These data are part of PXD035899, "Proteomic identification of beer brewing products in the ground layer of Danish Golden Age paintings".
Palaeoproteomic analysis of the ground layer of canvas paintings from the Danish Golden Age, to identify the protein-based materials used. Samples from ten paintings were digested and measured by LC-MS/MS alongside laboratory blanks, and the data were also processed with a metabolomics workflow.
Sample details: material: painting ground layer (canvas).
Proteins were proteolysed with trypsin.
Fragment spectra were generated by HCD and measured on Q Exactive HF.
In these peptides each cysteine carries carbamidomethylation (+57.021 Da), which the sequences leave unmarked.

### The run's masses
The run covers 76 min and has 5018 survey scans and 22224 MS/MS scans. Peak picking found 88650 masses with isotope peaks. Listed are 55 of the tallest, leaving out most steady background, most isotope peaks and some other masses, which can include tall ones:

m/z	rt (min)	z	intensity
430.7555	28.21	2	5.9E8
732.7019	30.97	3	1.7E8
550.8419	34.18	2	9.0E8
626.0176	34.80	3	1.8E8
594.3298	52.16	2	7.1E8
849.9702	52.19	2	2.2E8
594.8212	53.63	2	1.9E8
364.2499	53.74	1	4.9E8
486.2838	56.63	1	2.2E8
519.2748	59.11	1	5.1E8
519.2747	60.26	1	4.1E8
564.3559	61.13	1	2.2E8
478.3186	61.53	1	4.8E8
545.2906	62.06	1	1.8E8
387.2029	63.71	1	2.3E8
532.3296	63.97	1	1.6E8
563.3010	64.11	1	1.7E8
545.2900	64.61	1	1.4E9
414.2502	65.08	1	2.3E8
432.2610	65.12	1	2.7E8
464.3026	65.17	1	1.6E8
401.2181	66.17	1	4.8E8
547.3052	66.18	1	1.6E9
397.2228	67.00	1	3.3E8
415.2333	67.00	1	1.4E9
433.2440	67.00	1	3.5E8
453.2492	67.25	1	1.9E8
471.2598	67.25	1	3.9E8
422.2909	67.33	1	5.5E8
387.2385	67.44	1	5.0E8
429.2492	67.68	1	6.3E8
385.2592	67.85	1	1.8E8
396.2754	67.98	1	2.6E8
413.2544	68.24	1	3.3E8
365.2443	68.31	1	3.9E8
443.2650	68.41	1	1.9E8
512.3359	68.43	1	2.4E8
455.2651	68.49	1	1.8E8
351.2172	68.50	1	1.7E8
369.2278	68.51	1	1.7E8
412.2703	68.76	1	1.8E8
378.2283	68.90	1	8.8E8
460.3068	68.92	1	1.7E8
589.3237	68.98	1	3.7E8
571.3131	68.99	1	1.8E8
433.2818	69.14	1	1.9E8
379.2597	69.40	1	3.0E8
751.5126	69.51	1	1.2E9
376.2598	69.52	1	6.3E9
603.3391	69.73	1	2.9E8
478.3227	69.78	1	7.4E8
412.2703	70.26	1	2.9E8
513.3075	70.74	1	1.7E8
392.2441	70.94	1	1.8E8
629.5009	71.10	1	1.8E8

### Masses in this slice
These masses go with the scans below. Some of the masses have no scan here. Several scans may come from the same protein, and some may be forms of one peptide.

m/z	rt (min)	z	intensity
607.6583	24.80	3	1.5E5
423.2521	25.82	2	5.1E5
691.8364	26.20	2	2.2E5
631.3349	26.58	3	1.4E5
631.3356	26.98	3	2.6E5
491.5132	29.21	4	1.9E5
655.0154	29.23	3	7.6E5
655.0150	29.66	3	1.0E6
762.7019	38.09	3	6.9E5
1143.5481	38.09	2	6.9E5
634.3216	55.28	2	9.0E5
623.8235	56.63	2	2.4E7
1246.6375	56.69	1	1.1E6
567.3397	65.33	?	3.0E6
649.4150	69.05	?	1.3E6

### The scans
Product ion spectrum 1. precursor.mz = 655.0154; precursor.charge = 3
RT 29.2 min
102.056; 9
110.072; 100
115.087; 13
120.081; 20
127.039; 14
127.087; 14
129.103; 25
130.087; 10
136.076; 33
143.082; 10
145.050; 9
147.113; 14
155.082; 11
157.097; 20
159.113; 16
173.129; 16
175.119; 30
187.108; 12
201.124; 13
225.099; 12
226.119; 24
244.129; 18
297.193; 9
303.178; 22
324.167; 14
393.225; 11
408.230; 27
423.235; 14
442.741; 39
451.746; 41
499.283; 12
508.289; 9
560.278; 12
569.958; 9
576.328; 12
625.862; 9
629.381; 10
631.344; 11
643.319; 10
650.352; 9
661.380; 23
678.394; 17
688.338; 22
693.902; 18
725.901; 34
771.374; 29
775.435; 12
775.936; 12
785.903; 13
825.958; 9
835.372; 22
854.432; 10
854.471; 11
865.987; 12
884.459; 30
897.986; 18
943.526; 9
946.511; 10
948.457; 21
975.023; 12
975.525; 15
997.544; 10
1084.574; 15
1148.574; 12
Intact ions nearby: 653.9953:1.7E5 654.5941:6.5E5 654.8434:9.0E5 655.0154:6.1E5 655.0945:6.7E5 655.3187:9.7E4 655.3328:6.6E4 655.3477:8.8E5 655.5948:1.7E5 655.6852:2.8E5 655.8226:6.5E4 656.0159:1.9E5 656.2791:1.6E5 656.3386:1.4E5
Ranking:
1) AAIHSVVHSIIM(ox)QQEQR: very high
Protein: a variant or close relative of Gamma-gliadin (R9XWC4, Triticum aestivum)
Fragment matches: imm E 102.056, imm H 110.072, a2 115.087, b2 143.082, int(SV-CO) 159.113, int(SI-CO) 173.129, y1 175.119, int(SV) 187.108, int(SI) 201.124, int(HS) 225.099, y2 303.178, int(HSV) 324.167, b4 393.225, b8 2+ 408.230, int(HSVV) 423.235, b9-H2O 2+ 442.741, b9 2+ 451.746, b10-H2O 2+ 499.283, b10 2+ 508.289, y4 560.278, y14 3+ 569.958, y10 2+ 643.319, b7 678.394, y5 688.338, y6-CH4SO 771.374, y13 2+ 785.903, y6 835.372, y14 2+ 854.432, y7-CH4SO 884.459, y7 948.457, y8-CH4SO 997.544, y9-CH4SO 1084.574, y9 1148.574

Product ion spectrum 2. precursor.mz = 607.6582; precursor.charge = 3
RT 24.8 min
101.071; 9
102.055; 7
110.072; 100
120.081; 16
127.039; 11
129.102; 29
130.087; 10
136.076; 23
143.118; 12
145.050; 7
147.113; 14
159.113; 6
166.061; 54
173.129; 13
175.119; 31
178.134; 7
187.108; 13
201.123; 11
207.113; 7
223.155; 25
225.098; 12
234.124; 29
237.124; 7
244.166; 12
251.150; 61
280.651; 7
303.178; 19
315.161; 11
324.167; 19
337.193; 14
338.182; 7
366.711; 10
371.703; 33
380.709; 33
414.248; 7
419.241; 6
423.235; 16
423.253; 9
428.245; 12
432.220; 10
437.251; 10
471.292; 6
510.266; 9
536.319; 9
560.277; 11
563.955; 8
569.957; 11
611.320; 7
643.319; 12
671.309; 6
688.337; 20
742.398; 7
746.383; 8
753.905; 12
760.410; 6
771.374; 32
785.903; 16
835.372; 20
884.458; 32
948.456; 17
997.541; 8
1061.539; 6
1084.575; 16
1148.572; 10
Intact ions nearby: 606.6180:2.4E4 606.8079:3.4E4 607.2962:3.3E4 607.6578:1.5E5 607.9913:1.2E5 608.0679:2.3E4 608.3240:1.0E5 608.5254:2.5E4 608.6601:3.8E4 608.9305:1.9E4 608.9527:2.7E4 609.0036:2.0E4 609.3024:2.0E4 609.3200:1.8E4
Against scan 1, this peptide measures about 142.07 Da lighter. The peaks in common include scan 1's y4, y5, y6, y7, y9, y10 2+, y13 2+ and y14 3+. Shifted by that mass, divided by the ion's charge: that scan's b4 to 251.150 (b2 here), b7 to 536.319 (b5 here), b8 2+ to 337.193 (b6 2+ here), b9 2+ to 380.709 (b7 2+ here).
Ranking:
1) IHSVVHSIIM(ox)QQEQR: very high
Protein: a variant or close relative of Gamma-gliadin (R9XWC4, Triticum aestivum)
Fragment matches: imm Q 101.071, imm E 102.055, imm H 110.072, int(SV-CO) 159.113, int(SI-CO) 173.129, y1 175.119, int(SV) 187.108, int(SI) 201.123, a2 223.155, int(HS) 225.098, b2 251.150, y2 303.178, int(HSV) 324.167, b6 2+ 337.193, b3 338.182, b7-H2O 2+ 371.703, b7 2+ 380.709, b4-H2O 419.241, int(HSVV) 423.235, b8-H2O 2+ 428.245, y3 432.220, b4 437.251, b5 536.319, y4 560.277, y14 3+ 569.957, y10-CH4SO 2+ 611.320, y10 2+ 643.319, y5-NH3 671.309, y5 688.337, y13-CH4SO 2+ 753.905, b7 760.410, y6-CH4SO 771.374, y13 2+ 785.903, y6 835.372, y7-CH4SO 884.458, y7 948.456, y8-CH4SO 997.541, y8 1061.539, y9-CH4SO 1084.575, y9 1148.572

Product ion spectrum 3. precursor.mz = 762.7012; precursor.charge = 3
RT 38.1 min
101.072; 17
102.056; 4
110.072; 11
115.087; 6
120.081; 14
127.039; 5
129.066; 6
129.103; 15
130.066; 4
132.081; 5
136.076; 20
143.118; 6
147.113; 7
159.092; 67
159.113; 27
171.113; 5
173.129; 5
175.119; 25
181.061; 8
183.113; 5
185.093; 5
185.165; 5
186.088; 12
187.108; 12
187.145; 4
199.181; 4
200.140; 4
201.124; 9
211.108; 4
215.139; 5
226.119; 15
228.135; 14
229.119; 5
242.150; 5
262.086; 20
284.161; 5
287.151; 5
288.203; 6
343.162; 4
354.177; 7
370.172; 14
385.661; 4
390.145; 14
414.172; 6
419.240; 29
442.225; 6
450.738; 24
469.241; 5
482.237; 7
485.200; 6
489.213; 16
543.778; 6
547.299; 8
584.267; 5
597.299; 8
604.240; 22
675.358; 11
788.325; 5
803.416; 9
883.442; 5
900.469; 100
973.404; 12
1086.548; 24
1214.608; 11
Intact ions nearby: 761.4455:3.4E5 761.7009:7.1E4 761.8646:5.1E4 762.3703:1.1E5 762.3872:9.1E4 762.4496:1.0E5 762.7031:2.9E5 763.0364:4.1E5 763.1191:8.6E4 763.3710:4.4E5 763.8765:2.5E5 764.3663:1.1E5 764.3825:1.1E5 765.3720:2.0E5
Ranking:
1) NM(ox)QVDPSGQVQWPQQQPFR: very high
Protein: a variant or close relative of Gamma-gliadin (R9XWC4, Triticum aestivum)
Fragment matches: imm Q 101.072, imm F 120.081, imm W 159.092, y1 175.119, int(PS) 185.093, int(GQ) 186.088, int(QV-CO) 200.140, int(PQ) 226.119, int(QV) 228.135, b2 262.086, int(QVD) 343.162, int(PQQ) 354.177, int(PSGQ) 370.172, b3 390.145, y3 419.240, y7-NH3 2+ 442.225, y7 2+ 450.738, int(PSGQV) 469.241, int(PQQQ) 482.237, b4 489.213, y8 2+ 543.778, y4 547.299, int(PSGQVQ) 597.299, b5 604.240, y5 675.358, b7 788.325, y6 803.416, y7-NH3 883.442, y7 900.469, b9 973.404, y8 1086.548, y9 1214.608

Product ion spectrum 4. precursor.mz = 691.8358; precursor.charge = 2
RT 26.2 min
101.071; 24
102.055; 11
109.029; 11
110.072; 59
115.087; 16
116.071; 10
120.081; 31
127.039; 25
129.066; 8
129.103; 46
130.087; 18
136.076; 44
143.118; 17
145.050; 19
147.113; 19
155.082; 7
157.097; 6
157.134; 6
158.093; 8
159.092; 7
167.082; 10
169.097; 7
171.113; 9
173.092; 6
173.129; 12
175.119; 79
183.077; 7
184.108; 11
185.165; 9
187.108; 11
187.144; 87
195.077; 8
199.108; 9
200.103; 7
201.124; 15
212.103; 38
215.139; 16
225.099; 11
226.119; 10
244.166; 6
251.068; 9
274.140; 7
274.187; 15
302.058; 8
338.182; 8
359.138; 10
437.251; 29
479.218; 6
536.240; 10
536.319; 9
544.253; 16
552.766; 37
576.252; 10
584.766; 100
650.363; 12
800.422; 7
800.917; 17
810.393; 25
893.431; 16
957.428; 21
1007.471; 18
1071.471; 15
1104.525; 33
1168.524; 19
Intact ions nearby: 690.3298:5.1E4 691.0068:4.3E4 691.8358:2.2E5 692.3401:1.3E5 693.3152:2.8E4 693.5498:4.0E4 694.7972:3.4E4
Ranking:
1) TLPNM(ox)CNVYVR: very high
Protein: a variant or close relative of Gamma-gliadin (R9XWC4, Triticum aestivum)
Fragment matches: imm Y 136.076, y1-NH3 158.093, y1 175.119, int(PN-CO) 184.108, a2 187.144, int(PN) 212.103, b2 215.139, y2 274.187, int(PNM(ox)) 359.138, y3 437.251, y7 2+ 479.218, y8 2+ 536.240, y4 536.319, y9-CH4SO 2+ 552.766, y9-NH3 2+ 576.252, y9 2+ 584.766, y5 650.363, y6 810.393, y7-CH4SO 893.431, y7 957.428, y8-CH4SO 1007.471, y8 1071.471, y9-CH4SO 1104.525, y9 1168.524

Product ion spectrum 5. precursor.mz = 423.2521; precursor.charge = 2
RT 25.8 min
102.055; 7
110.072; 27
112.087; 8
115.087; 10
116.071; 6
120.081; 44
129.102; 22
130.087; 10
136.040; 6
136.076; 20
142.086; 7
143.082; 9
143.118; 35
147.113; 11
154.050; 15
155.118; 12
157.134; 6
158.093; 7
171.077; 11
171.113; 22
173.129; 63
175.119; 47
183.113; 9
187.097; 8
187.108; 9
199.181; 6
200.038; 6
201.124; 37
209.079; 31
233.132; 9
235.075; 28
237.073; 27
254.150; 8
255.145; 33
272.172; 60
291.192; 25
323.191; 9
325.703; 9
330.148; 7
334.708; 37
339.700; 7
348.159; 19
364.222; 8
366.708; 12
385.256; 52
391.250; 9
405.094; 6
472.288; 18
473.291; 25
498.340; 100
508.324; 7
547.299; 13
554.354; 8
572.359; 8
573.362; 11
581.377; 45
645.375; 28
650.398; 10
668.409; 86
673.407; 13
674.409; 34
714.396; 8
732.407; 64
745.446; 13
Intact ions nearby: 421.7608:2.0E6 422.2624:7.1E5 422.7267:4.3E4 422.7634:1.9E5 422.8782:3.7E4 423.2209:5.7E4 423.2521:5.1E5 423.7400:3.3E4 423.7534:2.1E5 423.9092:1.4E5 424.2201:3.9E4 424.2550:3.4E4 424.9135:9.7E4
Ranking:
1) ISM(ox)ILPR: very high
Protein: a variant or close relative of Gamma-gliadin (R9XWC4, Triticum aestivum)
Fragment matches: imm R-NH3 112.087, y1-NH3 158.093, a2 173.129, y1 175.119, b2-H2O 183.113, b2 201.124, int(SM(ox)) 235.075, y2-NH3 255.145, y2 272.172, y5-CH4SO 2+ 291.192, y5 2+ 323.191, b3-H2O 330.148, y6-CH4SO 2+ 334.708, b3 348.159, y6 2+ 366.708, y3 385.256, precursor-CH4SO 2+ 391.250, y4 498.340, y5-CH4SO 581.377, y5 645.375, y6-CH4SO 668.409, y6-H2O 714.396, y6 732.407

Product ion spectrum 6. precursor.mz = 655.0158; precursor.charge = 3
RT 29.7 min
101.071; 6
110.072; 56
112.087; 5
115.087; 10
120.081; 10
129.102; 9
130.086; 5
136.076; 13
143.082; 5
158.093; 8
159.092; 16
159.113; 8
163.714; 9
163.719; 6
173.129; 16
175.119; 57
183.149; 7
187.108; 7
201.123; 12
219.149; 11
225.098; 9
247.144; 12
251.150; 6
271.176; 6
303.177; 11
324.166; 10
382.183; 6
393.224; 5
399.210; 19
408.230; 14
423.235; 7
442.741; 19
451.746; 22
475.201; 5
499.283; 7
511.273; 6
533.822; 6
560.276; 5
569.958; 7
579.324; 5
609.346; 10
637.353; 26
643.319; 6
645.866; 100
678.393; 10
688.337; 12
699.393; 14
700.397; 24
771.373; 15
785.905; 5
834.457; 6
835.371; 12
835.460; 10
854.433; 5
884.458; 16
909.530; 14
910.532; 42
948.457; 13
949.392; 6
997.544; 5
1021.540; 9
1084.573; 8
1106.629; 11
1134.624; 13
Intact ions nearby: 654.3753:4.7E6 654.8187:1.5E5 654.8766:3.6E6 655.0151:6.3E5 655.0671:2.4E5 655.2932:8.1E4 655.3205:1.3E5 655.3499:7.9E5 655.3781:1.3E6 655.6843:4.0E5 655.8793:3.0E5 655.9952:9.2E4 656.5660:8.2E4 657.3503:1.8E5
Same precursor as scan 1 and at about the same time. Recurring here: that scan's y4, y5, y6, y7, y10 2+, y13 2+, y14 2+ and y14 3+.
Ranking:
1) AAIHSVVHSIIM(ox)QQEQR: very high
Protein: a variant or close relative of Gamma-gliadin (R9XWC4, Triticum aestivum)
Fragment matches: imm Q 101.071, imm H 110.072, imm R-NH3 112.087, a2 115.087, b2 143.082, y1-NH3 158.093, y1 175.119, y2 303.177, int(HSV) 324.166, b4 393.224, b8 2+ 408.230, int(HSVV) 423.235, b9-H2O 2+ 442.741, b9 2+ 451.746, b10-H2O 2+ 499.283, y4 560.276, y14 3+ 569.958, b6 579.324, y10 2+ 643.319, b7 678.393, y5 688.337, y6-CH4SO 771.373, y13 2+ 785.905, y6 835.371, y14 2+ 854.433, y7-CH4SO 884.458, y7 948.457, y8-CH4SO 997.544, y9-CH4SO 1084.573

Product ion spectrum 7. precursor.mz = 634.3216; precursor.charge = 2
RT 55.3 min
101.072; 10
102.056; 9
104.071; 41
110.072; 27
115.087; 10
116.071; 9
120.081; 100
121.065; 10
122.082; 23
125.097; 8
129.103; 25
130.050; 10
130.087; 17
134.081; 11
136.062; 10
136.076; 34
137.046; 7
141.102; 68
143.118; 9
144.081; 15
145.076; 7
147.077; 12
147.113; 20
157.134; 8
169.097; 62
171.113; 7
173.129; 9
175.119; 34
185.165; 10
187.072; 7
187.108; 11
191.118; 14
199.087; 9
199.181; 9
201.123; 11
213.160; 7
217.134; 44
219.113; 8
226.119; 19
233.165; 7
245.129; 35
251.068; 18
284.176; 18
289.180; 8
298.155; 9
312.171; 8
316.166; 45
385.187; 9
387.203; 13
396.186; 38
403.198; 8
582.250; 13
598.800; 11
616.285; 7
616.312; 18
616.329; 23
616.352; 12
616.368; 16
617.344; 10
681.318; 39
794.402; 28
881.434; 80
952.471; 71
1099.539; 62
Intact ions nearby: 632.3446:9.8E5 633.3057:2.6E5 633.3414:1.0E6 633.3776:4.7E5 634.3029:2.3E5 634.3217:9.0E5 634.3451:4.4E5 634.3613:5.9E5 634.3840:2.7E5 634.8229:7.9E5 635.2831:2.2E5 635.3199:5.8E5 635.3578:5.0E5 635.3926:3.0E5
Ranking:
1) APFASIVADIGGQ, carrying a sodium ion in place of a proton (+21.982 Da) at an undetermined site: high
Protein: a variant or close relative of Gamma-gliadin (R9XWC4, Triticum aestivum)
Fragment matches: imm Q 101.072, imm F 120.081, y1-NH3 130.050, a2 141.102, int(VA-CO) 143.118, y1 147.077, b2 169.097, int(VA) 171.113, int(SI-CO) 173.129, int(IV-CO) 185.165, y2-NH3 187.072, int(FA-CO) 191.118, int(SI) 201.123, int(IV) 213.160, int(PF-CO) 217.134, int(FA) 219.113, int(PF) 245.129, b3-H2O 298.155, b3 316.166, b4 387.203, int(PFAS) 403.198, y6 582.250, y7 681.318, y8 794.402, y9 881.434, y10 952.471, y11 1099.539

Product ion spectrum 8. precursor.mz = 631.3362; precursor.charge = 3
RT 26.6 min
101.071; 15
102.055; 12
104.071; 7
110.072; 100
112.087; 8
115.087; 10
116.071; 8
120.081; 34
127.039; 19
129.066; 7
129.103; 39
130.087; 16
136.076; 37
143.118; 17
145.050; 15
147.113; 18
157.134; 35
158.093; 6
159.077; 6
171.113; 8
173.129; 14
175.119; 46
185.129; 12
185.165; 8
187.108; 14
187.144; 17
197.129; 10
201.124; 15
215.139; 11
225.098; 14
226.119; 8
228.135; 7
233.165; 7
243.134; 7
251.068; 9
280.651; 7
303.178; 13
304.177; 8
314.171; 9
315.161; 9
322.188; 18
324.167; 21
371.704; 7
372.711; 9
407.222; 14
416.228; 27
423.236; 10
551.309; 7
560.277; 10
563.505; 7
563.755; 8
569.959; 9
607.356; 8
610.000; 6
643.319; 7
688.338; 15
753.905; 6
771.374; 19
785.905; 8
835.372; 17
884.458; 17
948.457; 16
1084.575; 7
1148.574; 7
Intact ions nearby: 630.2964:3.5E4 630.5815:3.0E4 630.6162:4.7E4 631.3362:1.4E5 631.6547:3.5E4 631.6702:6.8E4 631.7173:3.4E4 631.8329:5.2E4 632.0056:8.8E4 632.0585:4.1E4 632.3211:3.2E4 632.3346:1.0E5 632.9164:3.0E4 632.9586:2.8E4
Against scan 2, the neutral mass is about 71.03 Da heavier. The peaks in common include scan 2's y4, y5, y6, y7, y9, y10 2+, y13 2+ and y14 3+. Shifted by that mass, divided by the ion's charge: that scan's b2 to 322.188 (b3 here), b5 to 607.356 (b6 here), b6 2+ to 372.711 (b7 2+ here), b7 2+ to 416.228 (b8 2+ here).
Ranking:
1) AIHSVVHSIIM(ox)QQEQR: very high
Protein: a variant or close relative of Gamma-gliadin (R9XWC4, Triticum aestivum)
Fragment matches: imm Q 101.071, imm E 102.055, imm H 110.072, imm R-NH3 112.087, a2 157.134, y1-NH3 158.093, int(SI-CO) 173.129, y1 175.119, b2 185.129, int(SV) 187.108, int(SI) 201.124, int(HS) 225.098, y2 303.178, b3 322.188, int(HSV) 324.167, b7 2+ 372.711, b8-H2O 2+ 407.222, b8 2+ 416.228, int(HSVV) 423.236, y4 560.277, y14 3+ 569.959, b6 607.356, precursor-CH4SO 3+ 610.000, y10 2+ 643.319, y5 688.338, y13-CH4SO 2+ 753.905, y6-CH4SO 771.374, y13 2+ 785.905, y6 835.372, y7-CH4SO 884.458, y7 948.457, y9-CH4SO 1084.575, y9 1148.574

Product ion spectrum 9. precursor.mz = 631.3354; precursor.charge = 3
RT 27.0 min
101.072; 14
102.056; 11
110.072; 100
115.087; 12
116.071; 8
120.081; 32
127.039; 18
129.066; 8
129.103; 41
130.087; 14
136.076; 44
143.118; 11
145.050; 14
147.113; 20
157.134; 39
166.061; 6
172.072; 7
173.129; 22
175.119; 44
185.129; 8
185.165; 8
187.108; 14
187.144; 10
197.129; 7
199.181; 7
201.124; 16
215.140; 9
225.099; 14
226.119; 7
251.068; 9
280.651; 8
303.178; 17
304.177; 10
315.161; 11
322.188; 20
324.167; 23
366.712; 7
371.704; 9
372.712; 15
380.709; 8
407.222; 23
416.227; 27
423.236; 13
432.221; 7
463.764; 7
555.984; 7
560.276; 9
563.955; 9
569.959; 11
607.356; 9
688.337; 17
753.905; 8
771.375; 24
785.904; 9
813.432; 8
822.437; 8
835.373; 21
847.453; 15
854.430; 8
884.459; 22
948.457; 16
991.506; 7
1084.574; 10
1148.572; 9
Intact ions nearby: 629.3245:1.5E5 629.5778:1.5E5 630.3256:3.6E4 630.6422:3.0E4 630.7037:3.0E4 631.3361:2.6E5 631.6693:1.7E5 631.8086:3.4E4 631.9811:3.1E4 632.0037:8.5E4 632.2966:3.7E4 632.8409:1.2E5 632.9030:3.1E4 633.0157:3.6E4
The same precursor as scan 8 and at about the same time. The peaks in common include scan 8's y2, y4, y5, y6, y7, y9, y13 2+ and y14 3+.
Ranking:
1) AIHSVVHSIIM(ox)QQEQR: very high
Protein: a variant or close relative of Gamma-gliadin (R9XWC4, Triticum aestivum)
Fragment matches: imm Q 101.072, imm E 102.056, imm H 110.072, a2 157.134, int(SI-CO) 173.129, y1 175.119, b2 185.129, int(SV) 187.108, int(SI) 201.124, int(HS) 225.099, y2 303.178, b3 322.188, int(HSV) 324.167, b7 2+ 372.712, b8-H2O 2+ 407.222, b8 2+ 416.227, int(HSVV) 423.236, y3 432.221, b9-H2O 2+ 463.764, y4 560.276, y14 3+ 569.959, b6 607.356, y5 688.337, y13-CH4SO 2+ 753.905, y6-CH4SO 771.375, y13 2+ 785.904, b8-H2O 813.432, y14-CH4SO 2+ 822.437, y6 835.373, y14 2+ 854.430, y7-CH4SO 884.459, y7 948.457, y9-CH4SO 1084.574, y9 1148.572

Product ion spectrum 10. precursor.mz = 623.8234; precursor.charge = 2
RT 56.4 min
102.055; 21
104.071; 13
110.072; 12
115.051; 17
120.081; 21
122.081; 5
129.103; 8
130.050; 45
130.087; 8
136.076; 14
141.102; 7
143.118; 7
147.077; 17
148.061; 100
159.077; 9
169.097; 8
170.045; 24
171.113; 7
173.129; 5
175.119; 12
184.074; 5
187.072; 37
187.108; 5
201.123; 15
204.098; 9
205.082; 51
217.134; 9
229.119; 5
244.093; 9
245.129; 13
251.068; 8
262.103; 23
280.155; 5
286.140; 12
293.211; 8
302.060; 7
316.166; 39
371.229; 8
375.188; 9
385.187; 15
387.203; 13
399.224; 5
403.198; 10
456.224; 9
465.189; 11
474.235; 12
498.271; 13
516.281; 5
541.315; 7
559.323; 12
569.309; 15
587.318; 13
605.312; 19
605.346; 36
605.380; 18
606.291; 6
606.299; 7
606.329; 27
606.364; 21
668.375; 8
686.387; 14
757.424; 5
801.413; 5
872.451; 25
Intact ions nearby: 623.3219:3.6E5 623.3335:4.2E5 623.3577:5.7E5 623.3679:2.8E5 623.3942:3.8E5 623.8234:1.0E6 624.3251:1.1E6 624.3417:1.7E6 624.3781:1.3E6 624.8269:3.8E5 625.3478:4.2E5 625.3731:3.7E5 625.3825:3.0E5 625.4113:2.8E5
Compared with scan 7, the neutral mass is about 21.00 Da lighter. The peaks in common include that scan's b2, b3 and b4.
Ranking:
1) APFASIVADIGGQ(deam): very high
Protein: a variant or close relative of Gamma-gliadin (R9XWC4, Triticum aestivum)
Fragment matches: imm F 120.081, y1-H2O 130.050, a2 141.102, y1 148.061, b2 169.097, y2-H2O 187.072, y2 205.082, y3-H2O 244.093, y3 262.103, int(VAD) 286.140, b3 316.166, int(ASIV) 371.229, y4 375.188, b4 387.203, int(IVAD) 399.224, int(PFAS) 403.198, b5-H2O 456.224, b5 474.235, int(PFASI) 516.281, a6 559.323, b6-H2O 569.309, b6 587.318, b7-H2O 668.375, b7 686.387, b8 757.424, b9 872.451

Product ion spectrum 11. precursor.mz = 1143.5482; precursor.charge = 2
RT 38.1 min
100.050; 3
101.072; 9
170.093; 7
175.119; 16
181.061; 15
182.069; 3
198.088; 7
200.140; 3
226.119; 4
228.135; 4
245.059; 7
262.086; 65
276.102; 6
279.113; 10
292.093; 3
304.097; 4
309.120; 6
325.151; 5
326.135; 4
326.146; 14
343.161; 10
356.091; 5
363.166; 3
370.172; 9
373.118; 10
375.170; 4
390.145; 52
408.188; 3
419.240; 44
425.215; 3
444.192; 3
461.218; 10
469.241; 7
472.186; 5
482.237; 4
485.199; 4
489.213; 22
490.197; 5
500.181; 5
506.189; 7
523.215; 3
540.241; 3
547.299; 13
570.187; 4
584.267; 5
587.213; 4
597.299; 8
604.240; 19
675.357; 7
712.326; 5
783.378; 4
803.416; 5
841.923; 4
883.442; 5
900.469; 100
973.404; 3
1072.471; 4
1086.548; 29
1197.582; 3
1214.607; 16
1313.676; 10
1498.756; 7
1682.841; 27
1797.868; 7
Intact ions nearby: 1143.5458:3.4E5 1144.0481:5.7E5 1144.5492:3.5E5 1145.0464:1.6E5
Same neutral mass as scan 3, at another charge and at about the same time. Shared peaks include that scan's y1, y3, y4, y5, y6, y7, y8 and y9.
Ranking:
1) NM(ox)QVDPSGQVQWPQQQPFR: very high
Protein: a variant or close relative of Gamma-gliadin (R9XWC4, Triticum aestivum)
Fragment matches: imm Q 101.072, y1 175.119, b2-CH4SO 198.088, int(QV-CO) 200.140, int(PQ) 226.119, int(QV) 228.135, b2-NH3 245.059, b2 262.086, int(M(ox)Q) 276.102, b3-CH4SO 326.146, int(QVD) 343.161, int(PSGQ) 370.172, b3-NH3 373.118, int(M(ox)QV) 375.170, b3 390.145, y3 419.240, b4-CH4SO 425.215, a4 461.218, int(PSGQV) 469.241, b4-NH3 472.186, int(PQQQ) 482.237, b4 489.213, int(M(ox)QVD) 490.197, b5-CH4SO 540.241, y4 547.299, b5-NH3 587.213, int(PSGQVQ) 597.299, b5 604.240, y5 675.357, y6 803.416, y14 2+ 841.923, y7-NH3 883.442, y7 900.469, b9 973.404, b10 1072.471, y8 1086.548, y9-NH3 1197.582, y9 1214.607, y10 1313.676, y12 1498.756, y14 1682.841, y15 1797.868

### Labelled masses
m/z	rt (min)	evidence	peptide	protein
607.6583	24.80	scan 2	IHSVVHSIIM(ox)QQEQR	a variant or close relative of Gamma-gliadin (R9XWC4)
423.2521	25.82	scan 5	ISM(ox)ILPR	a variant or close relative of Gamma-gliadin (R9XWC4)
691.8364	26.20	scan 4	TLPNM(ox)CNVYVR	a variant or close relative of Gamma-gliadin (R9XWC4)
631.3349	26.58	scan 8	AIHSVVHSIIM(ox)QQEQR	a variant or close relative of Gamma-gliadin (R9XWC4)
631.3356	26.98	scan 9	AIHSVVHSIIM(ox)QQEQR	a variant or close relative of Gamma-gliadin (R9XWC4)
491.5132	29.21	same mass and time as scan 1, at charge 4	AAIHSVVHSIIM(ox)QQEQR	a variant or close relative of Gamma-gliadin (R9XWC4)
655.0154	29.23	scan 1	AAIHSVVHSIIM(ox)QQEQR	a variant or close relative of Gamma-gliadin (R9XWC4)
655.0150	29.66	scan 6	AAIHSVVHSIIM(ox)QQEQR	a variant or close relative of Gamma-gliadin (R9XWC4)
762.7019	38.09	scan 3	NM(ox)QVDPSGQVQWPQQQPFR	a variant or close relative of Gamma-gliadin (R9XWC4)
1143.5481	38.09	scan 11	NM(ox)QVDPSGQVQWPQQQPFR	a variant or close relative of Gamma-gliadin (R9XWC4)
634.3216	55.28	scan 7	APFASIVADIGGQ, carrying a sodium ion in place of a proton (+21.982 Da) at an undetermined site	a variant or close relative of Gamma-gliadin (R9XWC4)
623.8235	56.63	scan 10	APFASIVADIGGQ(deam)	a variant or close relative of Gamma-gliadin (R9XWC4)
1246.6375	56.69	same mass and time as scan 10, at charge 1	APFASIVADIGGQ(deam)	a variant or close relative of Gamma-gliadin (R9XWC4)
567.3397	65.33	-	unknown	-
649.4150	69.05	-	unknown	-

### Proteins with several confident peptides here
- Scans 1, 2, 3, 4, 5, 6, 7, 8, 9, 10 and 11: 7 peptides of Gamma-gliadin (R9XWC4, Triticum aestivum) or of its close relatives.